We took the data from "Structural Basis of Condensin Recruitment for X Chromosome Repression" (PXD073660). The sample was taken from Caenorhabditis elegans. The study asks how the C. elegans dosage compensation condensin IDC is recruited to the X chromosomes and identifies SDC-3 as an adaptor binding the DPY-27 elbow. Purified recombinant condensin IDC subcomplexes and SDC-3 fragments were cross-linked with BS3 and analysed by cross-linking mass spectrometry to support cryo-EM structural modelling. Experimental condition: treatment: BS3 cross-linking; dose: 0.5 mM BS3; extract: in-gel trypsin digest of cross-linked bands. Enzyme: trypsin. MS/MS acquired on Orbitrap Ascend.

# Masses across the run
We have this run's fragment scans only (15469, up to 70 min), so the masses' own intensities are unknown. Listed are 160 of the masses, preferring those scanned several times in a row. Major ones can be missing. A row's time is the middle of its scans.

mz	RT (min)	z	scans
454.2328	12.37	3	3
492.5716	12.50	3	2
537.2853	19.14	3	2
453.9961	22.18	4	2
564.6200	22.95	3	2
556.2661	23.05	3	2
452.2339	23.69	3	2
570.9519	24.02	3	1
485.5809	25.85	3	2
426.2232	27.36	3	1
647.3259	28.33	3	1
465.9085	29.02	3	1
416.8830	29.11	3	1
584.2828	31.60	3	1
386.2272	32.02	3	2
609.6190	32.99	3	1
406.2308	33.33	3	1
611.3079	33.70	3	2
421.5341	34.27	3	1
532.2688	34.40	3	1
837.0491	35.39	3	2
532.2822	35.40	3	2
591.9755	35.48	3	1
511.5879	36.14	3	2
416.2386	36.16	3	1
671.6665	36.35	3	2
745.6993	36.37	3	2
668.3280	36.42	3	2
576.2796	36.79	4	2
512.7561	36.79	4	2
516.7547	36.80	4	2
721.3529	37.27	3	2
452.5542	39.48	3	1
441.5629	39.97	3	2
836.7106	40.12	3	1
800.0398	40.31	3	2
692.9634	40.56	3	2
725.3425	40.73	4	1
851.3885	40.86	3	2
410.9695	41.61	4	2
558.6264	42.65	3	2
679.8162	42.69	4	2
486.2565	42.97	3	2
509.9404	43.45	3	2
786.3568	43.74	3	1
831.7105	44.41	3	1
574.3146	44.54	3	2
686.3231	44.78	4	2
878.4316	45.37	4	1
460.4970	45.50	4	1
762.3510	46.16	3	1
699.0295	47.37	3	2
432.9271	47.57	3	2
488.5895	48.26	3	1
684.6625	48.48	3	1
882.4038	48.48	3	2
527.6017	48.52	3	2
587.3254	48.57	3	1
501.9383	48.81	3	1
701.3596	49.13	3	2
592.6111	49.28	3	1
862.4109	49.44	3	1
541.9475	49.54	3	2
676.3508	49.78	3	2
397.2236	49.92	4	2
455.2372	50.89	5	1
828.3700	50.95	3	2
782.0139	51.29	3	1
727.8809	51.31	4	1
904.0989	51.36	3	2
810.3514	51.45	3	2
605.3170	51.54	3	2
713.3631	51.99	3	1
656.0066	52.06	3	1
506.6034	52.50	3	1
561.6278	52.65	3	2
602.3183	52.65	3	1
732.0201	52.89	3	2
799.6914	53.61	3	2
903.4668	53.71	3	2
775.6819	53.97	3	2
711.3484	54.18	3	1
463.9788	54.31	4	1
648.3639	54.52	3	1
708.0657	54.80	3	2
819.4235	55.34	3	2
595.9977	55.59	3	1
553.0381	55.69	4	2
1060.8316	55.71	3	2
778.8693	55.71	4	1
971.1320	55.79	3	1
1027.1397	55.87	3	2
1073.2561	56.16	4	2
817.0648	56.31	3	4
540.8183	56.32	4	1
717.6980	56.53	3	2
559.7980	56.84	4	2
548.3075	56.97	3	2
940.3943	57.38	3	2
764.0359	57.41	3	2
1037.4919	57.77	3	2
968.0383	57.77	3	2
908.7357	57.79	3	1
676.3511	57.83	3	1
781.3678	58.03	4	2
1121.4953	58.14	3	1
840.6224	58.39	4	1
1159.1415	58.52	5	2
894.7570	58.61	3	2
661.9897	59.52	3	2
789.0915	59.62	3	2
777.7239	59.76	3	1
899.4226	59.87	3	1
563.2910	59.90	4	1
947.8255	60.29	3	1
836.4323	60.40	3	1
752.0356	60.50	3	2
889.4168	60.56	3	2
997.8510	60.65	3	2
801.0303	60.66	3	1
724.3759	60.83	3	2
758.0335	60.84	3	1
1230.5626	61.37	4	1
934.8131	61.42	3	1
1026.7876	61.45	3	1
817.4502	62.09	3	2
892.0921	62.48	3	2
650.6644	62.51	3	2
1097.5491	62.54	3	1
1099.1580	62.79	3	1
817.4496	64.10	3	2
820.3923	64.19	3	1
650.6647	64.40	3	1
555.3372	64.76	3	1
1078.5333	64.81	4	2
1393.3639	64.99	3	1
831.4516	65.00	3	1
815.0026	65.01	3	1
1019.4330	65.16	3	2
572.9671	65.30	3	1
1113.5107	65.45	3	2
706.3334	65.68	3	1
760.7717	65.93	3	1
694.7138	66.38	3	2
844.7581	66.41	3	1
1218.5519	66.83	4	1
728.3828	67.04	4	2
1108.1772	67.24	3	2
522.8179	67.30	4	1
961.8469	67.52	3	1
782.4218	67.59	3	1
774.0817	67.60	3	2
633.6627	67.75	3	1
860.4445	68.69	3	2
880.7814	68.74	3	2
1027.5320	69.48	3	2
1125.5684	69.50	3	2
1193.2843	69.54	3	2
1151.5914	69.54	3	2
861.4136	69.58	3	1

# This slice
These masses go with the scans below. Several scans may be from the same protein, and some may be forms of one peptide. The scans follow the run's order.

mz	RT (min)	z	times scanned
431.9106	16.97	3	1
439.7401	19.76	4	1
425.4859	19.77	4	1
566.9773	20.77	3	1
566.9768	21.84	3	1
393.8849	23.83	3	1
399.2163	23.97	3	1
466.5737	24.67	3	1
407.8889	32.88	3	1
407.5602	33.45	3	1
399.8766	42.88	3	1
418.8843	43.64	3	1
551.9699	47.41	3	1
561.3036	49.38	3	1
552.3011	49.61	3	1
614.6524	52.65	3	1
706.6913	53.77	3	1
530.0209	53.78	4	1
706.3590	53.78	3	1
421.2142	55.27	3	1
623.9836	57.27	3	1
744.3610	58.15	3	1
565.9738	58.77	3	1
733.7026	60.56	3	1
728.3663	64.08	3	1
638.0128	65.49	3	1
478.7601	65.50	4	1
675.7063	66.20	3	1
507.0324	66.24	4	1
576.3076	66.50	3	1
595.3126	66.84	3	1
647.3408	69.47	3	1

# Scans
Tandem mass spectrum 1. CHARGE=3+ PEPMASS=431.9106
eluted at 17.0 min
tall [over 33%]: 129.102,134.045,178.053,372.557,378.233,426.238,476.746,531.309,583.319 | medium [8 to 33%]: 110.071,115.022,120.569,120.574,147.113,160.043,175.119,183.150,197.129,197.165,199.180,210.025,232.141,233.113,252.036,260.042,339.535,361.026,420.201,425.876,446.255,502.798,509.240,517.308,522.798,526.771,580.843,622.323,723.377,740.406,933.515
Leading candidate: KLSQEHKPLVD
Conf.: almost certain
Lower-ranked matches: nothing close
Source protein: Zinc finger protein sdc-3 (sdc-3, P34706)
Matched peaks: 110.071 is H immonium, 134.045 is y(1), 233.113 is y(2), 426.238 is b(7)^2, 522.798 is b(9)-NH3^2, 526.771 is y(9)^2, 531.309 is b(9)^2, 580.843 is b(10)^2, 583.319 is y(10)^2, 723.377 is b(6)

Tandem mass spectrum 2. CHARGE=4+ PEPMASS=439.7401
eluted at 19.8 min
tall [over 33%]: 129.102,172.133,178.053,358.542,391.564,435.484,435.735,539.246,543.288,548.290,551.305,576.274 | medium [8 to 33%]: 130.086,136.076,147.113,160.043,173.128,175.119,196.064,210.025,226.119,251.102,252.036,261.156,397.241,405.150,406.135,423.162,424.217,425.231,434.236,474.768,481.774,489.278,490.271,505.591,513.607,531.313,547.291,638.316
Leading candidate: KLSQEHK[+57.0215]PLVDYNK
Conf.: less likely
Lower-ranked matches: KLSQEH[+57.0215]KPLVDYNK (less likely); K[+57.0215]LSQEHKPLVDYNK (less likely); [+57.0215]-KLSQEHKPLVDYNK (less likely)
Source protein: Zinc finger protein sdc-3 (sdc-3, P34706), if the peptide is right
Matched peaks (first sequence): 129.102 is y(1)-H2O, 130.086 is y(1)-NH3, 136.076 is Y immonium, 147.113 is y(1), 261.156 is y(2), 424.217 is y(3), 435.484 is parent-NH3^4, 435.735 is parent-NH3^4 M+1, 505.591 is y(12)^3, 539.246 is y(4), 543.288 is y(13)^3, 551.305 is b(9)-NH3^2, 638.316 is y(5)

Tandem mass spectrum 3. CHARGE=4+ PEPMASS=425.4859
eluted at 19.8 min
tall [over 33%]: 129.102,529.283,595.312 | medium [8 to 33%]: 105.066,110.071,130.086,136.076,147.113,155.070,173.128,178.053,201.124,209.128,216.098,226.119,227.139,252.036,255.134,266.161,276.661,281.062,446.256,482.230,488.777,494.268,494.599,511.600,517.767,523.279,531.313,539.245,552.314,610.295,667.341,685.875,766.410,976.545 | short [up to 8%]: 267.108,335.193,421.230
Leading candidate: not identified

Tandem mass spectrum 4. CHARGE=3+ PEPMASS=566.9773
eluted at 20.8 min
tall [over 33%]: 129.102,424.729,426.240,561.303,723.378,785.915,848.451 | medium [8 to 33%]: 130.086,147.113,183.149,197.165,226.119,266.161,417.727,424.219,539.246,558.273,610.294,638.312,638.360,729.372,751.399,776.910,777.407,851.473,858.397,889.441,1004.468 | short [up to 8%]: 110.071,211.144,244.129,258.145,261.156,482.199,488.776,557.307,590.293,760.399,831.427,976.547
Relative to scan 1, this peptide measures about 405.20 Da heavier. Shared peaks include scan 1's b(6) and b(7)^2. Moved by the same mass, divided by the ion's charge: that scan's y(1) to 539.246 (y(4) here), y(2) to 638.312 (y(5) here), y(9)^2 to 729.372 (y(12)^2 here), y(10)^2 to 785.915 (y(13)^2 here).
Leading candidate: KLSQEHKPLVDYNK
Conf.: almost certain
Lower-ranked matches: nothing close
Source protein: Zinc finger protein sdc-3 (sdc-3, P34706)
Matched peaks: 110.071 is H immonium, 129.102 is y(1)-H2O, 130.086 is y(1)-NH3, 147.113 is y(1), 183.149 is int(PL-CO), 211.144 is int(PL), 244.129 is y(2)-NH3, 261.156 is y(2), 266.161 is int(HK), 417.727 is b(7)-NH3^2, 424.219 is y(3), 424.729 is y(7)^2, 426.240 is b(7)^2, 482.199 is int(SQEH), 488.776 is y(8)^2, 539.246 is y(4), 557.307 is y(9)^2, 561.303 is parent-NH3^3, 638.312 is y(5), 638.360 is b(11)^2, 723.378 is b(6), 729.372 is y(12)^2, 751.399 is y(6), 776.910 is b(13)^2, 777.407 is y(13)-NH3^2, 785.915 is y(13)^2, 831.427 is y(7)-NH3, 848.451 is y(7), 851.473 is b(7), 976.547 is y(8)

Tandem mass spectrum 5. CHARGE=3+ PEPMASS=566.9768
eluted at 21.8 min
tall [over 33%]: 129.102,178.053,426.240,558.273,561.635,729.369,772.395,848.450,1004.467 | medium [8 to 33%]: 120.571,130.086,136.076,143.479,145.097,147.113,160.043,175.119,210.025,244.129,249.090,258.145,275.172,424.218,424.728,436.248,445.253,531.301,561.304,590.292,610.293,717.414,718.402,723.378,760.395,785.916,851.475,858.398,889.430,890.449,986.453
The same precursor as scan 4. The peaks in common include scan 4's b(7), b(7)^2, y(1), y(3), y(7), y(7)^2, y(12)^2 and y(13)^2.
Leading candidate: KLSQEHKPLVDYNK
Conf.: almost certain
Lower-ranked matches: nothing close
Source protein: Zinc finger protein sdc-3 (sdc-3, P34706)
Matched peaks: 129.102 is y(1)-H2O, 130.086 is y(1)-NH3, 136.076 is Y immonium, 147.113 is y(1), 244.129 is y(2)-NH3, 424.218 is y(3), 424.728 is y(7)^2, 426.240 is b(7)^2, 561.304 is parent-NH3^3, 561.635 is parent-NH3^3 M+1, 723.378 is b(6), 729.369 is y(12)^2, 785.916 is y(13)^2, 848.450 is y(7), 851.475 is b(7)

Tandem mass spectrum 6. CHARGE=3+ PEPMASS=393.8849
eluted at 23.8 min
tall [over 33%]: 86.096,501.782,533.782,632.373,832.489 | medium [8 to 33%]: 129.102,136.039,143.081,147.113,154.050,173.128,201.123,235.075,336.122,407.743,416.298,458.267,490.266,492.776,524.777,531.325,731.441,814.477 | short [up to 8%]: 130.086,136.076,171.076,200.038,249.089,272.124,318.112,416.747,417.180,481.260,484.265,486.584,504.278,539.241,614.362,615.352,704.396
Leading candidate: ISM[+15.9949]TVTDRIK
Conf.: almost certain
Lower-ranked matches: nothing close
Source protein: Zinc finger protein sdc-3 (sdc-3, P34706)
Matched peaks: 86.096 is L/I immonium, 129.102 is y(1)-H2O, 130.086 is y(1)-NH3, 147.113 is y(1), 173.128 is a(2), 201.123 is b(2), 235.075 is int(SM[+15.9949]), 249.089 is int(M[+15.9949]T), 318.112 is int(SM[+15.9949]T-H2O), 336.122 is int(SM[+15.9949]T), 407.743 is y(7)-H2O^2, 416.298 is y(3), 416.747 is y(7)^2, 458.267 is y(8)-CH4SO^2, 481.260 is y(8)-H2O^2, 490.266 is y(8)^2, 501.782 is y(9)-CH4SO^2, 524.777 is y(9)-H2O^2, 531.325 is y(4), 533.782 is y(9)^2, 614.362 is y(5)-H2O, 615.352 is y(5)-NH3, 632.373 is y(5), 731.441 is y(6), 814.477 is y(7)-H2O, 832.489 is y(7)

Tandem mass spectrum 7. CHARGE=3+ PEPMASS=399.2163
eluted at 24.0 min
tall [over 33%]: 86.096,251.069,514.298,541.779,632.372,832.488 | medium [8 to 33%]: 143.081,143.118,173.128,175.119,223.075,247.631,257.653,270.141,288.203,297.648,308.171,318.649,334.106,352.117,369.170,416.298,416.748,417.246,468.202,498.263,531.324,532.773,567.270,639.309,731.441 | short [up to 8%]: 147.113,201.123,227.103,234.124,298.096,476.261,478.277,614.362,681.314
Relative to scan 6, this peptide measures about 15.99 Da heavier. Recurring here: that scan's b(2), y(1), y(3), y(4), y(5), y(6), y(7) and y(7)^2. Moved by the same mass, divided by the ion's charge: scan 6's y(8)^2 to 498.263, y(9)^2 to 541.779.
Leading candidate: ISM[+31.9898]TVTDRIK
Conf.: highly likely
Lower-ranked matches: nothing close
Source protein: Zinc finger protein sdc-3 (sdc-3, P34706)
Matched peaks: 86.096 is L/I immonium, 147.113 is y(1), 173.128 is a(2), 201.123 is b(2), 223.075 is int(SM[+31.9898]-CO), 251.069 is int(SM[+31.9898]), 257.653 is y(4)-NH3^2, 334.106 is int(SM[+31.9898]T-H2O), 352.117 is int(SM[+31.9898]T), 416.298 is y(3), 416.748 is y(7)^2, 498.263 is y(8)^2, 514.298 is y(4)-NH3, 531.324 is y(4), 532.773 is y(9)-H2O^2, 541.779 is y(9)^2, 614.362 is y(5)-H2O, 632.372 is y(5), 731.441 is y(6), 832.488 is y(7)

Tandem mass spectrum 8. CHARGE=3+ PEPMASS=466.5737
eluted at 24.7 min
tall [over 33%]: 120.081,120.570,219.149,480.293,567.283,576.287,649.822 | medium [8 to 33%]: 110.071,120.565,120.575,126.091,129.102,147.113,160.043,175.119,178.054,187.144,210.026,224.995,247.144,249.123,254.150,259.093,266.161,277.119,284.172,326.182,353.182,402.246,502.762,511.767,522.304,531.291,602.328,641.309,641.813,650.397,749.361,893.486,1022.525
Leading candidate: VFEENEK[+42.0106]PVHK
Conf.: highly likely
Lower-ranked matches: nothing close
Source protein: Zinc finger protein sdc-3 (sdc-3, P34706)
Matched peaks: 110.071 is H immonium, 120.081 is F immonium, 126.091 is K(ac)-NH3 immonium, 129.102 is y(1)-H2O, 147.113 is y(1), 219.149 is a(2), 247.144 is b(2), 249.123 is int(FE-CO), 259.093 is int(EE), 266.161 is y(2)-H2O, 277.119 is int(FE), 284.172 is y(2), 480.293 is y(4), 502.762 is y(8)-H2O^2, 511.767 is y(8)^2, 567.283 is y(9)-H2O^2, 576.287 is y(9)^2, 641.309 is y(10)-NH3^2, 641.813 is y(10)-NH3^2 M+1, 649.822 is y(10)^2, 650.397 is y(5), 893.486 is y(7), 1022.525 is y(8)

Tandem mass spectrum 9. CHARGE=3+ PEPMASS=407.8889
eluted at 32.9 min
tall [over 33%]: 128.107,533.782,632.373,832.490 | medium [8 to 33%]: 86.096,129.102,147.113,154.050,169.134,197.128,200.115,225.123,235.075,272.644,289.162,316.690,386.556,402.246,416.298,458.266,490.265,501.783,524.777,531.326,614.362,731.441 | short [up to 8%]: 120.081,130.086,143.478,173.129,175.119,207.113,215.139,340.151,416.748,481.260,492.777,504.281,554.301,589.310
Compared with scan 6, this peptide measures about 42.01 Da heavier. Shared peaks include that scan's y(3), y(4), y(5), y(6), y(7), y(7)^2, y(8)^2 and y(9)^2.
Leading candidate: [+42.0106]-ISM[+15.9949]TVTDRIK
Conf.: highly likely
Lower-ranked matches: nothing close
Source protein: Zinc finger protein sdc-3 (sdc-3, P34706)
Matched peaks: 86.096 is L/I immonium, 128.107 is a(1), 129.102 is y(1)-H2O, 130.086 is y(1)-NH3, 147.113 is y(1), 215.139 is a(2), 225.123 is b(2)-H2O, 235.075 is int(SM[+15.9949]), 316.690 is y(5)^2, 386.556 is parent-CH4SO^3, 416.298 is y(3), 416.748 is y(7)^2, 458.266 is y(8)-CH4SO^2, 481.260 is y(8)-H2O^2, 490.265 is y(8)^2, 501.783 is y(9)-CH4SO^2, 524.777 is y(9)-H2O^2, 531.326 is y(4), 533.782 is y(9)^2, 614.362 is y(5)-H2O, 632.373 is y(5), 731.441 is y(6), 832.490 is y(7)

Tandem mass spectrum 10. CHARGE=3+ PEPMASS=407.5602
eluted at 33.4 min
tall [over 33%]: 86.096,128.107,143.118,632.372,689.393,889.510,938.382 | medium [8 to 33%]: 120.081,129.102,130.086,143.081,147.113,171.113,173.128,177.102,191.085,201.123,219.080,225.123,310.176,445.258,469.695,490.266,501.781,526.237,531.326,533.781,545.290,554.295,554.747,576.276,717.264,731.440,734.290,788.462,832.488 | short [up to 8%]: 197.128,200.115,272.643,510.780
Leading candidate: ISMTVTD[+57.0215]RIK
Conf.: less likely
Lower-ranked matches: nothing close
Source protein: Zinc finger protein sdc-3 (sdc-3, P34706), if the peptide is right
Matched peaks: 86.096 is L/I immonium, 129.102 is y(1)-H2O, 130.086 is y(1)-NH3, 147.113 is y(1), 173.128 is a(2), 191.085 is int(SM-CO), 201.123 is b(2), 219.080 is int(SM), 445.258 is y(7)^2, 510.780 is y(8)^2, 545.290 is y(9)-H2O^2, 554.295 is y(9)^2, 689.393 is y(5), 788.462 is y(6), 889.510 is y(7)

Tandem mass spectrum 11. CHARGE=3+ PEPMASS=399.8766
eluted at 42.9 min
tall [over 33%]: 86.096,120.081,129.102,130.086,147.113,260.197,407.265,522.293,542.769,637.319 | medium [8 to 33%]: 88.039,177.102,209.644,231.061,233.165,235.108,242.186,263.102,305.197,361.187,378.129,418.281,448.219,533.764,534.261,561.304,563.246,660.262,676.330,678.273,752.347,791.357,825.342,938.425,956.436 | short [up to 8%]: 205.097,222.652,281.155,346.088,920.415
Leading candidate: IKGFDDDFIK
Conf.: almost certain
Lower-ranked matches: nothing close
Source protein: Zinc finger protein sdc-3 (sdc-3, P34706)
Matched peaks: 86.096 is L/I immonium, 88.039 is D immonium, 120.081 is F immonium, 129.102 is y(1)-H2O, 130.086 is y(1)-NH3, 147.113 is y(1), 177.102 is int(GF-CO), 205.097 is int(GF), 231.061 is int(DD), 235.108 is int(FD-CO), 242.186 is b(2), 260.197 is y(2), 263.102 is int(FD), 281.155 is b(5)^2, 346.088 is int(DDD), 378.129 is int(FDD), 407.265 is y(3), 448.219 is int(KGFD), 522.293 is y(4), 533.764 is y(9)-H2O^2, 534.261 is y(9)-NH3^2, 542.769 is y(9)^2, 561.304 is b(5), 637.319 is y(5), 676.330 is b(6), 752.347 is y(6), 791.357 is b(7), 920.415 is b(8)-H2O, 938.425 is b(8), 956.436 is y(8)

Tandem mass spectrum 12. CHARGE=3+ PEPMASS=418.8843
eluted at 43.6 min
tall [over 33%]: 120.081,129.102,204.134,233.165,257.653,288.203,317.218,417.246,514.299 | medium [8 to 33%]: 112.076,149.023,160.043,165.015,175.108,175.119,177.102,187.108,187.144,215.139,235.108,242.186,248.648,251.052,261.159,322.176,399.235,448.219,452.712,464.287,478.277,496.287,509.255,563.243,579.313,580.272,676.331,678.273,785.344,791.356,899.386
Leading candidate: no confident match

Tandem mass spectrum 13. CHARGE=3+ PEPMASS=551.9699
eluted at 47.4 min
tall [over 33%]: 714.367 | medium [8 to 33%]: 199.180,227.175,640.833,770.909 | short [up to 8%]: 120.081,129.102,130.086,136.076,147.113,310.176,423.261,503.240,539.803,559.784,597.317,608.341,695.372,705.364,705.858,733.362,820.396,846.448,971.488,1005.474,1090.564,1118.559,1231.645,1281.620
Leading candidate: ILFSDRNISGQIYK
Conf.: almost certain
Lower-ranked matches: nothing close
Source protein: Zinc finger protein sdc-3 (sdc-3, P34706)
Matched peaks: 120.081 is F immonium, 129.102 is y(1)-H2O, 130.086 is y(1)-NH3, 136.076 is Y immonium, 147.113 is y(1), 199.180 is a(2), 227.175 is b(2), 310.176 is y(2), 423.261 is y(3), 539.803 is y(9)^2, 597.317 is y(10)^2, 608.341 is y(5), 640.833 is y(11)^2, 695.372 is y(6), 705.364 is y(12)-H2O^2, 705.858 is y(12)-NH3^2, 714.367 is y(12)^2, 770.909 is y(13)^2, 846.448 is b(7), 1231.645 is b(11)

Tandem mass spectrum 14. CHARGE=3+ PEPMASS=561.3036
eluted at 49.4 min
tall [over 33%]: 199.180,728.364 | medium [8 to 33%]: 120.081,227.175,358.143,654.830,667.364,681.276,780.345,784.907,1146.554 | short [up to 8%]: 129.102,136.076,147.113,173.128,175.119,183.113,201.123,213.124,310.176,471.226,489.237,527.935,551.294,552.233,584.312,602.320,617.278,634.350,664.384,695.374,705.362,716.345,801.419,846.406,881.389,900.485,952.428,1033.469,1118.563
Leading candidate: ILFS[+27.9949]DRNISGQIYK
Conf.: less likely
Lower-ranked matches: nothing close
Source protein: Zinc finger protein sdc-3 (sdc-3, P34706), if the peptide is right
Matched peaks: 120.081 is F immonium, 129.102 is y(1)-H2O, 136.076 is Y immonium, 147.113 is y(1), 173.128 is int(IS-CO), 183.113 is int(IS-H2O), 199.180 is a(2), 201.123 is int(IS), 227.175 is b(2), 310.176 is y(2), 654.830 is y(11)^2, 695.374 is y(6), 728.364 is y(12)^2, 784.907 is y(13)^2

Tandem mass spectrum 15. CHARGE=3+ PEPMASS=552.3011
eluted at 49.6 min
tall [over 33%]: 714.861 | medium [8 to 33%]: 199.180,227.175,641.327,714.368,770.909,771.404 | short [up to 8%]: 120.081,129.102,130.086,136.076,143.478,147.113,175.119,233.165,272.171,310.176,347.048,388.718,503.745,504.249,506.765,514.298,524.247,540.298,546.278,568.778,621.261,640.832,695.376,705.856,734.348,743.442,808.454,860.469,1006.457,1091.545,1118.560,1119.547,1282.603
Compared with scan 13, the neutral mass is about 0.99 Da heavier. Shared peaks include scan 13's b(2), y(1), y(2) and y(6). Moved by the same mass, divided by the ion's charge: scan 13's y(9)^2 to 540.298, y(11)^2 to 641.327, y(12)^2 to 714.861, y(13)^2 to 771.404.
Leading candidate: ILFSDRN[+0.9840]ISGQIYK
Conf.: almost certain
Lower-ranked matches: nothing close
Source protein: Zinc finger protein sdc-3 (sdc-3, P34706)
Matched peaks: 120.081 is F immonium, 129.102 is y(1)-H2O, 130.086 is y(1)-NH3, 136.076 is Y immonium, 147.113 is y(1), 199.180 is a(2), 227.175 is b(2), 310.176 is y(2), 540.298 is y(9)^2, 641.327 is y(11)^2, 695.376 is y(6), 705.856 is y(12)-H2O^2, 714.861 is y(12)^2, 771.404 is y(13)^2, 808.454 is y(7)

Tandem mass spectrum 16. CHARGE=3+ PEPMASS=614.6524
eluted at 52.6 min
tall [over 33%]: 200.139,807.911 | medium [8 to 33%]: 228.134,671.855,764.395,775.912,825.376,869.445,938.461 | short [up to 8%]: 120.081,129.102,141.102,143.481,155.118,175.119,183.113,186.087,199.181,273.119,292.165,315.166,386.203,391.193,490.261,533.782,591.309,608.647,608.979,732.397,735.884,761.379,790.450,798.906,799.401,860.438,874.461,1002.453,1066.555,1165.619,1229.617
Leading candidate: NISGQIYKISM[+15.9949]TVTDR
Conf.: almost certain
Lower-ranked matches: nothing close
Source protein: Zinc finger protein sdc-3 (sdc-3, P34706)
Matched peaks: 175.119 is y(1), 186.087 is int(GQ), 200.139 is a(2), 228.134 is b(2), 273.119 is y(2)-NH3, 292.165 is int(YK), 315.166 is b(3), 386.203 is int(ISGQ), 391.193 is y(3), 490.261 is y(4), 533.782 is y(9)^2, 591.309 is y(5), 608.647 is parent-H2O^3, 608.979 is parent-NH3^3, 671.855 is y(11)^2, 732.397 is y(13)-CH4SO^2, 735.884 is y(12)^2, 761.379 is y(7)-CH4SO, 764.395 is y(13)^2, 775.912 is y(14)-CH4SO^2, 798.906 is y(14)-H2O^2, 799.401 is y(14)-NH3^2, 807.911 is y(14)^2, 825.376 is y(7), 874.461 is y(8)-CH4SO, 938.461 is y(8), 1066.555 is y(9), 1165.619 is y(10)-CH4SO, 1229.617 is y(10)

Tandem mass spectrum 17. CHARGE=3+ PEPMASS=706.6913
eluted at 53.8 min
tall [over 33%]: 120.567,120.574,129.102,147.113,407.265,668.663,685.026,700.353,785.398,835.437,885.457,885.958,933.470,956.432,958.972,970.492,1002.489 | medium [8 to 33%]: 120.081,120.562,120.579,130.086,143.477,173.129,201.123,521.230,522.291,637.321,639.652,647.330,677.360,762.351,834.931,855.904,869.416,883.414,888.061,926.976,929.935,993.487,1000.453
Leading candidate: ISM[+15.9949]TVTDRIKGFDDDFIK as its M+1 isotope
Conf.: almost certain
Lower-ranked matches: nothing close
Source protein: Zinc finger protein sdc-3 (sdc-3, P34706)
Matched peaks: 120.081 is F immonium, 129.102 is y(1)-H2O, 130.086 is y(1)-NH3, 147.113 is y(1), 173.129 is a(2), 201.123 is b(2), 407.265 is y(3), 522.291 is y(4), 637.321 is y(5), 639.652 is y(16)^3, 668.663 is y(17)^3, 677.360 is y(11)^2, 685.026 is parent-CH4SO^3, 700.353 is parent-H2O^3, 785.398 is y(13)^2, 834.931 is y(14)^2, 835.437 is y(14)^2 M+1, 855.904 is b(15)^2, 885.457 is y(15)^2, 885.958 is y(15)^2 M+1, 926.976 is y(16)-CH4SO^2, 956.432 is y(8), 958.972 is y(16)^2, 970.492 is y(17)-CH4SO^2, 993.487 is y(17)-H2O^2, 1002.489 is y(17)^2

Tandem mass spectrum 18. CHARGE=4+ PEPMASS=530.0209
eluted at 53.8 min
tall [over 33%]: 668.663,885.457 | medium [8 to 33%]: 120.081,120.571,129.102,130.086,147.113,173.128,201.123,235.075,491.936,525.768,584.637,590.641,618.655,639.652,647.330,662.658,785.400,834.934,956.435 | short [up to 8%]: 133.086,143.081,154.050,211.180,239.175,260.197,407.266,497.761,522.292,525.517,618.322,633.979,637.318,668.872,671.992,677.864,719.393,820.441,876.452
Against scan 6, this peptide measures about 937.42 Da heavier. The peaks in common include scan 6's b(2) and y(1). Moved by the same mass, divided by the ion's charge: that scan's y(7)^2 to 885.457 (y(15)^2 here).
Leading candidate: ISM[+15.9949]TVTDRIKGFDDDFIK
Conf.: almost certain
Lower-ranked matches: nothing close
Source protein: Zinc finger protein sdc-3 (sdc-3, P34706)
Matched peaks: 120.081 is F immonium, 129.102 is y(1)-H2O, 130.086 is y(1)-NH3, 147.113 is y(1), 173.128 is a(2), 201.123 is b(2), 235.075 is int(SM[+15.9949]), 260.197 is y(2), 407.266 is y(3), 522.292 is y(4), 525.517 is parent-H2O^4, 525.768 is parent-NH3^4, 590.641 is y(15)^3, 637.318 is y(5), 639.652 is y(16)^3, 668.663 is y(17)^3, 785.400 is y(13)^2, 834.934 is y(14)^2, 876.452 is y(15)-H2O^2, 885.457 is y(15)^2, 956.435 is y(8)

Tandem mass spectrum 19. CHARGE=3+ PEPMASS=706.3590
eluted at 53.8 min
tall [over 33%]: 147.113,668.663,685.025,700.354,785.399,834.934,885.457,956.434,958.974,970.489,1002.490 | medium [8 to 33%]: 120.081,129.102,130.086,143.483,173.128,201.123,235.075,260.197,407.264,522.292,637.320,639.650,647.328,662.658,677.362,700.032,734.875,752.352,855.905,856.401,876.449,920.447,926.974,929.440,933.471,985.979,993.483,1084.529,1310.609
Same neutral mass as scan 18, in a different charge state and at about the same time. Shared peaks include that scan's y(4), y(5), y(8), y(13)^2, y(14)^2, y(15)^2, y(16)^3 and y(17)^3.
Leading candidate: ISM[+15.9949]TVTDRIKGFDDDFIK
Conf.: almost certain
Lower-ranked matches: nothing close
Source protein: Zinc finger protein sdc-3 (sdc-3, P34706)
Matched peaks: 120.081 is F immonium, 129.102 is y(1)-H2O, 130.086 is y(1)-NH3, 147.113 is y(1), 173.128 is a(2), 201.123 is b(2), 235.075 is int(SM[+15.9949]), 260.197 is y(2), 407.264 is y(3), 522.292 is y(4), 637.320 is y(5), 639.650 is y(16)^3, 668.663 is y(17)^3, 677.362 is y(11)^2, 685.025 is parent-CH4SO^3, 700.354 is parent-H2O^3, 734.875 is y(12)^2, 752.352 is y(6), 785.399 is y(13)^2, 834.934 is y(14)^2, 855.905 is b(15)^2, 856.401 is b(15)^2 M+1, 876.449 is y(15)-H2O^2, 885.457 is y(15)^2, 920.447 is b(8), 926.974 is y(16)-CH4SO^2, 929.440 is b(16)^2, 956.434 is y(8), 958.974 is y(16)^2, 970.489 is y(17)-CH4SO^2, 985.979 is b(17)^2, 993.483 is y(17)-H2O^2, 1002.490 is y(17)^2, 1084.529 is y(9)

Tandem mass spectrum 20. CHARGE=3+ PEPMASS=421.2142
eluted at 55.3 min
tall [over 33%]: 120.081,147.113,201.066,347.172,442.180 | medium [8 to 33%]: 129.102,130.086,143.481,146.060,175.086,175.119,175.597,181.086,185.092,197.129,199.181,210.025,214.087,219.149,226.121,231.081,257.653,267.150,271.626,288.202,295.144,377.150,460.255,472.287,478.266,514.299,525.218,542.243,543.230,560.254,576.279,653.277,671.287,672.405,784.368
Leading candidate: FFM[+15.9949]TQIIW[+31.9898]K
Conf.: highly likely
Lower-ranked matches: nothing close
Source protein: Zinc finger protein sdc-3 (sdc-3, P34706)
Matched peaks: 120.081 is F immonium, 129.102 is y(1)-H2O, 130.086 is y(1)-NH3, 147.113 is y(1), 267.150 is a(2), 295.144 is b(2), 347.172 is y(2)-H2O, 377.150 is int(M[+15.9949]TQ), 442.180 is b(3), 460.255 is y(3)-H2O, 478.266 is y(3), 525.218 is b(4)-H2O, 543.230 is b(4), 653.277 is b(5)-H2O, 671.287 is b(5), 784.368 is b(6)

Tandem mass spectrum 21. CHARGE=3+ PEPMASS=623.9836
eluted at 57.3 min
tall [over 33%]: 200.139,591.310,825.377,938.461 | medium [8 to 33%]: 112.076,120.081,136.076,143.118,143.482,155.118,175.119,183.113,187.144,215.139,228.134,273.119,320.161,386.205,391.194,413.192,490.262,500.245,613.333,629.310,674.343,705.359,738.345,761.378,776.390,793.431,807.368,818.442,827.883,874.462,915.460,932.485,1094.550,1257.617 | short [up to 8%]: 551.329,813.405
Relative to scan 16, the neutral mass is about 27.99 Da heavier. Shared peaks include that scan's b(2), y(1), y(3), y(4), y(5), y(7) and y(8). Shifted by that mass: that scan's y(9) to 1094.550, y(10) to 1257.617.
Leading candidate: NISGQIYK[+27.9949]ISM[+15.9949]TVTDR
Conf.: highly likely
Lower-ranked matches: nothing close
Source protein: Zinc finger protein sdc-3 (sdc-3, P34706)
Matched peaks: 136.076 is Y immonium, 175.119 is y(1), 200.139 is a(2), 228.134 is b(2), 273.119 is y(2)-NH3, 320.161 is int(YK[+27.9949]), 386.205 is int(ISGQ), 391.194 is y(3), 413.192 is y(7)^2, 490.262 is y(4), 500.245 is b(5), 591.310 is y(5), 613.333 is b(6), 629.310 is y(10)^2, 674.343 is y(6)-CH4SO, 738.345 is y(6), 761.378 is y(7)-CH4SO, 776.390 is b(7), 807.368 is y(7)-H2O, 825.377 is y(7), 874.462 is y(8)-CH4SO, 915.460 is b(8)-NH3, 932.485 is b(8), 938.461 is y(8), 1094.550 is y(9), 1257.617 is y(10)

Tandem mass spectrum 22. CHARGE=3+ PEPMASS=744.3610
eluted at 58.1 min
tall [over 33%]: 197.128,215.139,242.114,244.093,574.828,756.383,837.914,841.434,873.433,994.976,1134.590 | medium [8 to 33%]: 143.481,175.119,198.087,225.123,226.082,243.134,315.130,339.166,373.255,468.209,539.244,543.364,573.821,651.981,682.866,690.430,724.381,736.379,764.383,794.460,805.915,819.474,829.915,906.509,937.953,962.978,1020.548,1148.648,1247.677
Leading candidate: EINEAFM[+31.9898]TDPEKFM[+15.9949]LLVR
Conf.: highly likely
Lower-ranked matches: nothing close
Source protein: Zinc finger protein sdc-3 (sdc-3, P34706)
Matched peaks: 175.119 is y(1), 215.139 is a(2), 225.123 is b(2)-H2O, 226.082 is int(NE-H2O), 243.134 is b(2), 244.093 is int(NE), 315.130 is int(NEA), 339.166 is b(3)-H2O, 468.209 is b(4)-H2O, 539.244 is b(5)-H2O, 574.828 is y(9)^2, 682.866 is y(11)^2, 764.383 is y(12)^2, 794.460 is y(6), 805.915 is y(13)-CH4SO^2, 837.914 is y(13)^2, 841.434 is y(14)-CH4SO^2, 873.433 is y(14)^2, 937.953 is y(15)^2, 962.978 is y(16)-CH4SO^2, 994.976 is y(16)^2, 1148.648 is y(9)

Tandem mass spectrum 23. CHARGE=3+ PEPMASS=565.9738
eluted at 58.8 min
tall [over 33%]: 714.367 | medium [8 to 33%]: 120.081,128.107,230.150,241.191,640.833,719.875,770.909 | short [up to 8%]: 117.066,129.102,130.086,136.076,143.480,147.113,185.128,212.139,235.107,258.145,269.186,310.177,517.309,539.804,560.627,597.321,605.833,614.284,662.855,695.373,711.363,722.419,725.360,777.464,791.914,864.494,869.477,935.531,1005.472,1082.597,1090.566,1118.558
Against scan 13, this peptide measures about 42.01 Da heavier. The peaks in common include that scan's y(1), y(2), y(6), y(9)^2, y(10)^2, y(11)^2, y(12)^2 and y(13)^2. Shifted by that mass: scan 13's b(2) to 269.186.
Leading candidate: [+42.0106]-ILFSDRNISGQIYK
Conf.: highly likely
Lower-ranked matches: nothing close
Source protein: Zinc finger protein sdc-3 (sdc-3, P34706)
Matched peaks: 120.081 is F immonium, 128.107 is a(1), 129.102 is y(1)-H2O, 130.086 is y(1)-NH3, 136.076 is Y immonium, 147.113 is y(1), 235.107 is int(FS), 241.191 is a(2), 258.145 is int(ISG), 269.186 is b(2), 310.177 is y(2), 539.804 is y(9)^2, 597.321 is y(10)^2, 640.833 is y(11)^2, 695.373 is y(6), 714.367 is y(12)^2, 770.909 is y(13)^2

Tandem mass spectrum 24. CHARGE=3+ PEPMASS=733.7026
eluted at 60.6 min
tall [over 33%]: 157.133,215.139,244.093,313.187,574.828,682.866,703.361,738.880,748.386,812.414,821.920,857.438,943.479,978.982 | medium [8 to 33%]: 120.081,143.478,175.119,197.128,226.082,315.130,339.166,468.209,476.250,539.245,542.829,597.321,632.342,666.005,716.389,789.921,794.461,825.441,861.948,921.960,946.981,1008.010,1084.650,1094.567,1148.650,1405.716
Compared with scan 22, this peptide measures about 31.98 Da lighter. Shared peaks include that scan's y(1), y(6), y(9), y(9)^2 and y(11)^2. Shifted by that mass, divided by the ion's charge: that scan's y(12)^2 to 748.386, y(13)^2 to 821.920, y(14)^2 to 857.438, y(15)^2 to 921.960, y(16)^2 to 978.982.
Leading candidate: EINEAFMTDPEKFM[+15.9949]LLVR
Conf.: almost certain
Lower-ranked matches: nothing close
Source protein: Zinc finger protein sdc-3 (sdc-3, P34706)
Matched peaks: 120.081 is F immonium, 175.119 is y(1), 215.139 is a(2), 226.082 is int(NE-H2O), 244.093 is int(NE), 315.130 is int(NEA), 339.166 is b(3)-H2O, 468.209 is b(4)-H2O, 539.245 is b(5)-H2O, 542.829 is y(9)-CH4SO^2, 574.828 is y(9)^2, 632.342 is y(10)^2, 682.866 is y(11)^2, 716.389 is y(12)-CH4SO^2, 748.386 is y(12)^2, 789.921 is y(13)-CH4SO^2, 794.461 is y(6), 821.920 is y(13)^2, 825.441 is y(14)-CH4SO^2, 857.438 is y(14)^2, 921.960 is y(15)^2, 946.981 is y(16)-CH4SO^2, 978.982 is y(16)^2, 1084.650 is y(9)-CH4SO, 1148.650 is y(9)

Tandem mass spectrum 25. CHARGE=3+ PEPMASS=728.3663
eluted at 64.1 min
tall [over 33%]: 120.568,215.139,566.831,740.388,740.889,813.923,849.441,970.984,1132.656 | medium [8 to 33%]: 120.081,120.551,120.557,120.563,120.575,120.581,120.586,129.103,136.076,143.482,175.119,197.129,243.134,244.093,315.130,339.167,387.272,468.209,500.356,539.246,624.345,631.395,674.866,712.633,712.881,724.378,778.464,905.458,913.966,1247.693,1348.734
Against scan 24, this peptide measures about 16.01 Da lighter. Shared peaks include scan 24's y(1). Moved by the same mass, divided by the ion's charge: scan 24's y(6) to 778.464, y(9) to 1132.656, y(9)^2 to 566.831, y(10)^2 to 624.345, y(11)^2 to 674.866.
Leading candidate: EINEAFMTDPEKFMLLVR
Conf.: almost certain
Lower-ranked matches: nothing close
Source protein: Zinc finger protein sdc-3 (sdc-3, P34706)
Matched peaks: 120.081 is F immonium, 175.119 is y(1), 215.139 is a(2), 243.134 is b(2), 244.093 is int(NE), 315.130 is int(NEA), 339.167 is b(3)-H2O, 387.272 is y(3), 468.209 is b(4)-H2O, 500.356 is y(4), 539.246 is b(5)-H2O, 566.831 is y(9)^2, 624.345 is y(10)^2, 631.395 is y(5), 674.866 is y(11)^2, 740.388 is y(12)^2, 740.889 is y(12)^2 M+1, 778.464 is y(6), 813.923 is y(13)^2, 849.441 is y(14)^2, 905.458 is y(15)-NH3^2, 913.966 is y(15)^2, 970.984 is y(16)^2, 1132.656 is y(9), 1247.693 is y(10), 1348.734 is y(11)

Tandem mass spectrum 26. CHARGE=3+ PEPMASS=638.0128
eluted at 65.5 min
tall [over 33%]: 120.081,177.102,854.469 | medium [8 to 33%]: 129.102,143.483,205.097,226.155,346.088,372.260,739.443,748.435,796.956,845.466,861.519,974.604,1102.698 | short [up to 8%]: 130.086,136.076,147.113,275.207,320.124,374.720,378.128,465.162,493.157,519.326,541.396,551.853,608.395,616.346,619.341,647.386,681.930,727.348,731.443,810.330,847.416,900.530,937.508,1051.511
Leading candidate: GFDDDFIKLLTQFPKK
Conf.: almost certain
Lower-ranked matches: nothing close
Source protein: Zinc finger protein sdc-3 (sdc-3, P34706)
Matched peaks: 120.081 is F immonium, 129.102 is y(1)-H2O, 130.086 is y(1)-NH3, 147.113 is y(1), 177.102 is a(2), 205.097 is b(2), 226.155 is int(PK), 275.207 is y(2), 320.124 is b(3), 346.088 is int(DDD), 372.260 is y(3), 374.720 is y(6)^2, 378.128 is int(FDD), 493.157 is int(FDDD), 519.326 is y(4), 551.853 is y(9)^2, 608.395 is y(10)^2, 647.386 is y(5), 681.930 is y(11)^2, 739.443 is y(12)^2, 748.435 is y(6), 796.956 is y(13)^2, 810.330 is b(7), 845.466 is y(14)-H2O^2, 854.469 is y(14)^2, 861.519 is y(7), 974.604 is y(8), 1051.511 is b(9), 1102.698 is y(9)

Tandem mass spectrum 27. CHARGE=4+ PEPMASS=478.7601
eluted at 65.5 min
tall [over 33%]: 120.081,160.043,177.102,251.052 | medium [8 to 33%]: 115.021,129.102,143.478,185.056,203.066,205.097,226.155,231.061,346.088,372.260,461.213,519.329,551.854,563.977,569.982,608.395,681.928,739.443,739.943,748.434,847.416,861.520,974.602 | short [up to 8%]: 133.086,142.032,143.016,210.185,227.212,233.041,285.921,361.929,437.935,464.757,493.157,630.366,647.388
The same neutral mass as scan 26, at another charge and at about the same time. Recurring here: that scan's y(5), y(6), y(7), y(8), y(9)^2, y(10)^2, y(11)^2 and y(12)^2.
Leading candidate: GFDDDFIKLLTQFPKK
Conf.: almost certain
Lower-ranked matches: nothing close
Source protein: Zinc finger protein sdc-3 (sdc-3, P34706)
Matched peaks: 120.081 is F immonium, 129.102 is y(1)-H2O, 177.102 is a(2), 203.066 is int(DD-CO), 205.097 is b(2), 226.155 is int(PK), 231.061 is int(DD), 346.088 is int(DDD), 372.260 is y(3), 493.157 is int(FDDD), 519.329 is y(4), 551.854 is y(9)^2, 569.982 is y(14)^3, 608.395 is y(10)^2, 630.366 is y(5)-NH3, 647.388 is y(5), 681.928 is y(11)^2, 739.443 is y(12)^2, 739.943 is y(12)^2 M+1, 748.434 is y(6), 861.520 is y(7), 974.602 is y(8)

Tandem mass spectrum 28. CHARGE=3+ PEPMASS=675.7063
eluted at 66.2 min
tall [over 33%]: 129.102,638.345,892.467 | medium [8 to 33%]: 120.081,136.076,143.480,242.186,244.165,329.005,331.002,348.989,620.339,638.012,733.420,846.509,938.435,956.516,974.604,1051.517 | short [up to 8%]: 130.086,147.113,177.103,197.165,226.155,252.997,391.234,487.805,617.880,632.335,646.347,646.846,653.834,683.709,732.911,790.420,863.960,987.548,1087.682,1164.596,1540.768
Against scan 11, this peptide measures about 827.49 Da heavier. Shared peaks include scan 11's b(2), b(8) and y(1). Shifted by that mass, divided by the ion's charge: scan 11's y(2) to 1087.682 (y(9) here), y(9)^2 to 956.516 (y(16)^2 here).
Leading candidate: IKGFDDDFIKLLTQFPK
Conf.: almost certain
Lower-ranked matches: nothing close
Source protein: Zinc finger protein sdc-3 (sdc-3, P34706)
Matched peaks: 120.081 is F immonium, 129.102 is y(1)-H2O, 130.086 is y(1)-NH3, 147.113 is y(1), 226.155 is y(2)-H2O, 242.186 is b(2), 244.165 is y(2), 391.234 is y(3), 487.805 is y(8)^2, 617.880 is y(10)^2, 620.339 is y(5), 638.012 is y(16)^3, 638.345 is y(16)^3 M+1, 646.846 is b(11)^2, 732.911 is y(12)^2, 733.420 is y(6), 790.420 is y(13)^2, 846.509 is y(7), 863.960 is y(14)^2, 892.467 is y(15)^2, 938.435 is b(8), 956.516 is y(16)^2, 974.604 is y(8), 1051.517 is b(9), 1087.682 is y(9)

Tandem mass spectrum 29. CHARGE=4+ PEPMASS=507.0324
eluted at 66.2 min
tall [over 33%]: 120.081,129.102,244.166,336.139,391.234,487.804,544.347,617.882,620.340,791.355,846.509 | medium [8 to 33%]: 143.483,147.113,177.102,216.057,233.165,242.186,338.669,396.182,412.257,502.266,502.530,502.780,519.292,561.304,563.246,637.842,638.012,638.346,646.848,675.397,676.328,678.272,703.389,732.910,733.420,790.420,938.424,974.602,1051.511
Same neutral mass as scan 28, in a different charge state and at about the same time. Shared peaks include scan 28's y(6), y(7), y(8), y(8)^2, y(10)^2, y(12)^2, y(13)^2 and y(16)^3.
Leading candidate: IKGFDDDFIKLLTQFPK
Conf.: almost certain
Lower-ranked matches: nothing close
Source protein: Zinc finger protein sdc-3 (sdc-3, P34706)
Matched peaks: 120.081 is F immonium, 129.102 is y(1)-H2O, 147.113 is y(1), 242.186 is b(2), 244.166 is y(2), 338.669 is b(6)^2, 391.234 is y(3), 396.182 is b(7)^2, 412.257 is y(10)^3, 487.804 is y(8)^2, 502.266 is y(4)-NH3, 502.530 is parent-H2O^4, 502.780 is parent-NH3^4, 519.292 is y(4), 544.347 is y(9)^2, 561.304 is b(5), 617.882 is y(10)^2, 620.340 is y(5), 637.842 is b(11)-H2O^2, 638.012 is y(16)^3, 638.346 is y(16)^3 M+1, 646.848 is b(11)^2, 675.397 is y(11)^2, 676.328 is b(6), 703.389 is b(12)^2, 732.910 is y(12)^2, 733.420 is y(6), 790.420 is y(13)^2, 791.355 is b(7), 846.509 is y(7), 938.424 is b(8), 974.602 is y(8), 1051.511 is b(9)

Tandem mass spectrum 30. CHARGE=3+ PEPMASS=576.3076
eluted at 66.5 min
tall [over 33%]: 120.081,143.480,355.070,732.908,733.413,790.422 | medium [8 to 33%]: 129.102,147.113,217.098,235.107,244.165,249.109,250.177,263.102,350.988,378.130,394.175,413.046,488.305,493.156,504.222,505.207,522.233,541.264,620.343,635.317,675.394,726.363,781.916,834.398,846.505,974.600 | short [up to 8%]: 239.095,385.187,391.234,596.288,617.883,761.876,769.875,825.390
Relative to scan 28, the neutral mass is about 298.20 Da lighter. Shared peaks include that scan's y(2), y(3), y(5), y(7), y(8), y(10)^2, y(12)^2 and y(13)^2.
Leading candidate: FDDDFIKLLTQFPK
Conf.: almost certain
Lower-ranked matches: nothing close
Source protein: Zinc finger protein sdc-3 (sdc-3, P34706)
Matched peaks: 120.081 is F immonium, 129.102 is y(1)-H2O, 147.113 is y(1), 235.107 is a(2), 244.165 is y(2), 263.102 is b(2), 378.130 is b(3), 391.234 is y(3), 493.156 is b(4), 617.883 is y(10)^2, 620.343 is y(5), 675.394 is y(11)^2, 732.908 is y(12)^2, 733.413 is y(12)^2 M+1, 790.422 is y(13)^2, 846.505 is y(7), 974.600 is y(8)

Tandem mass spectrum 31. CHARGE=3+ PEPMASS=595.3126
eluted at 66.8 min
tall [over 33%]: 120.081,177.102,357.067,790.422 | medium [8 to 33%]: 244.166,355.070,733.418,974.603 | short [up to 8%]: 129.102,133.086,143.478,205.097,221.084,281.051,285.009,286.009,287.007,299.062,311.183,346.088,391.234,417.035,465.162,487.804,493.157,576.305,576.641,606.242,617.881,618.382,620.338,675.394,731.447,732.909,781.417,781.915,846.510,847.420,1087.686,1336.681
Against scan 30, this peptide measures about 57.02 Da heavier. The peaks in common include that scan's y(3), y(5), y(7), y(8), y(10)^2, y(11)^2, y(12)^2 and y(13)^2.
Leading candidate: GFDDDFIKLLTQFPK
Conf.: almost certain
Lower-ranked matches: nothing close
Source protein: Zinc finger protein sdc-3 (sdc-3, P34706)
Matched peaks: 120.081 is F immonium, 129.102 is y(1)-H2O, 177.102 is a(2), 205.097 is b(2), 244.166 is y(2), 346.088 is int(DDD), 391.234 is y(3), 487.804 is y(8)^2, 493.157 is int(FDDD), 576.305 is y(14)^3, 576.641 is y(14)^3 M+1, 617.881 is y(10)^2, 618.382 is y(10)^2 M+1, 620.338 is y(5), 675.394 is y(11)^2, 732.909 is y(12)^2, 733.418 is y(6), 781.417 is y(13)-H2O^2, 781.915 is y(13)-NH3^2, 790.422 is y(13)^2, 846.510 is y(7), 974.603 is y(8), 1087.686 is y(9)

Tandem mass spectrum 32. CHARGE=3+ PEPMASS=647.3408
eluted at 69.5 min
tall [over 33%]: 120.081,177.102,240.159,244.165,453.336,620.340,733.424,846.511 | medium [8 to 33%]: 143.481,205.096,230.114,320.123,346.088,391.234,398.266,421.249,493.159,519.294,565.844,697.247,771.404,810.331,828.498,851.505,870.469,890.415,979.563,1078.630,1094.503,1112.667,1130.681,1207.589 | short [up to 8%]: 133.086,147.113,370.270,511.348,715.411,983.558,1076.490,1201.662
Leading candidate: none found

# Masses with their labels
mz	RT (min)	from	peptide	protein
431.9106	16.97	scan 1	KLSQEHKPLVD	sdc-3
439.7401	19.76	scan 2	KLSQEHK[+57.0215]PLVDYNK (only a guess)	sdc-3, if the peptide is right
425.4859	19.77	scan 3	unknown	-
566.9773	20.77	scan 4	KLSQEHKPLVDYNK	sdc-3
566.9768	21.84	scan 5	KLSQEHKPLVDYNK	sdc-3
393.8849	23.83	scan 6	ISM[+15.9949]TVTDRIK	sdc-3
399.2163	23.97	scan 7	ISM[+31.9898]TVTDRIK	sdc-3
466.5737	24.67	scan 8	VFEENEK[+42.0106]PVHK	sdc-3
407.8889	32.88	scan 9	[+42.0106]-ISM[+15.9949]TVTDRIK	sdc-3
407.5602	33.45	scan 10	ISMTVTD[+57.0215]RIK (only a guess)	sdc-3, if the peptide is right
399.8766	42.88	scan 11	IKGFDDDFIK	sdc-3
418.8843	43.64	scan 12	unknown	-
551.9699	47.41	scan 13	ILFSDRNISGQIYK	sdc-3
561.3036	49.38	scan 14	ILFS[+27.9949]DRNISGQIYK (only a guess)	sdc-3, if the peptide is right
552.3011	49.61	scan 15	ILFSDRN[+0.9840]ISGQIYK	sdc-3
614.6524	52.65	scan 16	NISGQIYKISM[+15.9949]TVTDR	sdc-3
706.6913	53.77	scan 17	ISM[+15.9949]TVTDRIKGFDDDFIK as its M+1 isotope	sdc-3
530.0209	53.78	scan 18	ISM[+15.9949]TVTDRIKGFDDDFIK	sdc-3
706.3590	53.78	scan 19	ISM[+15.9949]TVTDRIKGFDDDFIK	sdc-3
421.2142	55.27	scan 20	FFM[+15.9949]TQIIW[+31.9898]K	sdc-3
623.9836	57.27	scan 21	NISGQIYK[+27.9949]ISM[+15.9949]TVTDR	sdc-3
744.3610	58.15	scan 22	EINEAFM[+31.9898]TDPEKFM[+15.9949]LLVR	sdc-3
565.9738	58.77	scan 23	[+42.0106]-ILFSDRNISGQIYK	sdc-3
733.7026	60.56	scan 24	EINEAFMTDPEKFM[+15.9949]LLVR	sdc-3
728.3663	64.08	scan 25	EINEAFMTDPEKFMLLVR	sdc-3
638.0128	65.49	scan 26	GFDDDFIKLLTQFPKK	sdc-3
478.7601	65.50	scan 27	GFDDDFIKLLTQFPKK	sdc-3
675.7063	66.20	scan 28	IKGFDDDFIKLLTQFPK	sdc-3
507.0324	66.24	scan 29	IKGFDDDFIKLLTQFPK	sdc-3
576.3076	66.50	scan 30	FDDDFIKLLTQFPK	sdc-3
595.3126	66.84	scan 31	GFDDDFIKLLTQFPK	sdc-3
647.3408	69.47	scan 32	unknown	-

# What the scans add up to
- Scans 1, 4, 5, 6, 7, 8, 9, 11, 13, 15, 16, 17, 18, 19, 20, 21, 22, 23, 24, 25, 26, 27, 28, 29, 30 and 31: 14 peptides of Zinc finger protein sdc-3 (sdc-3, P34706). These scans cover residues 1802-1892 of its 2150 residues. Scans 2, 10 and 14 may belong here too.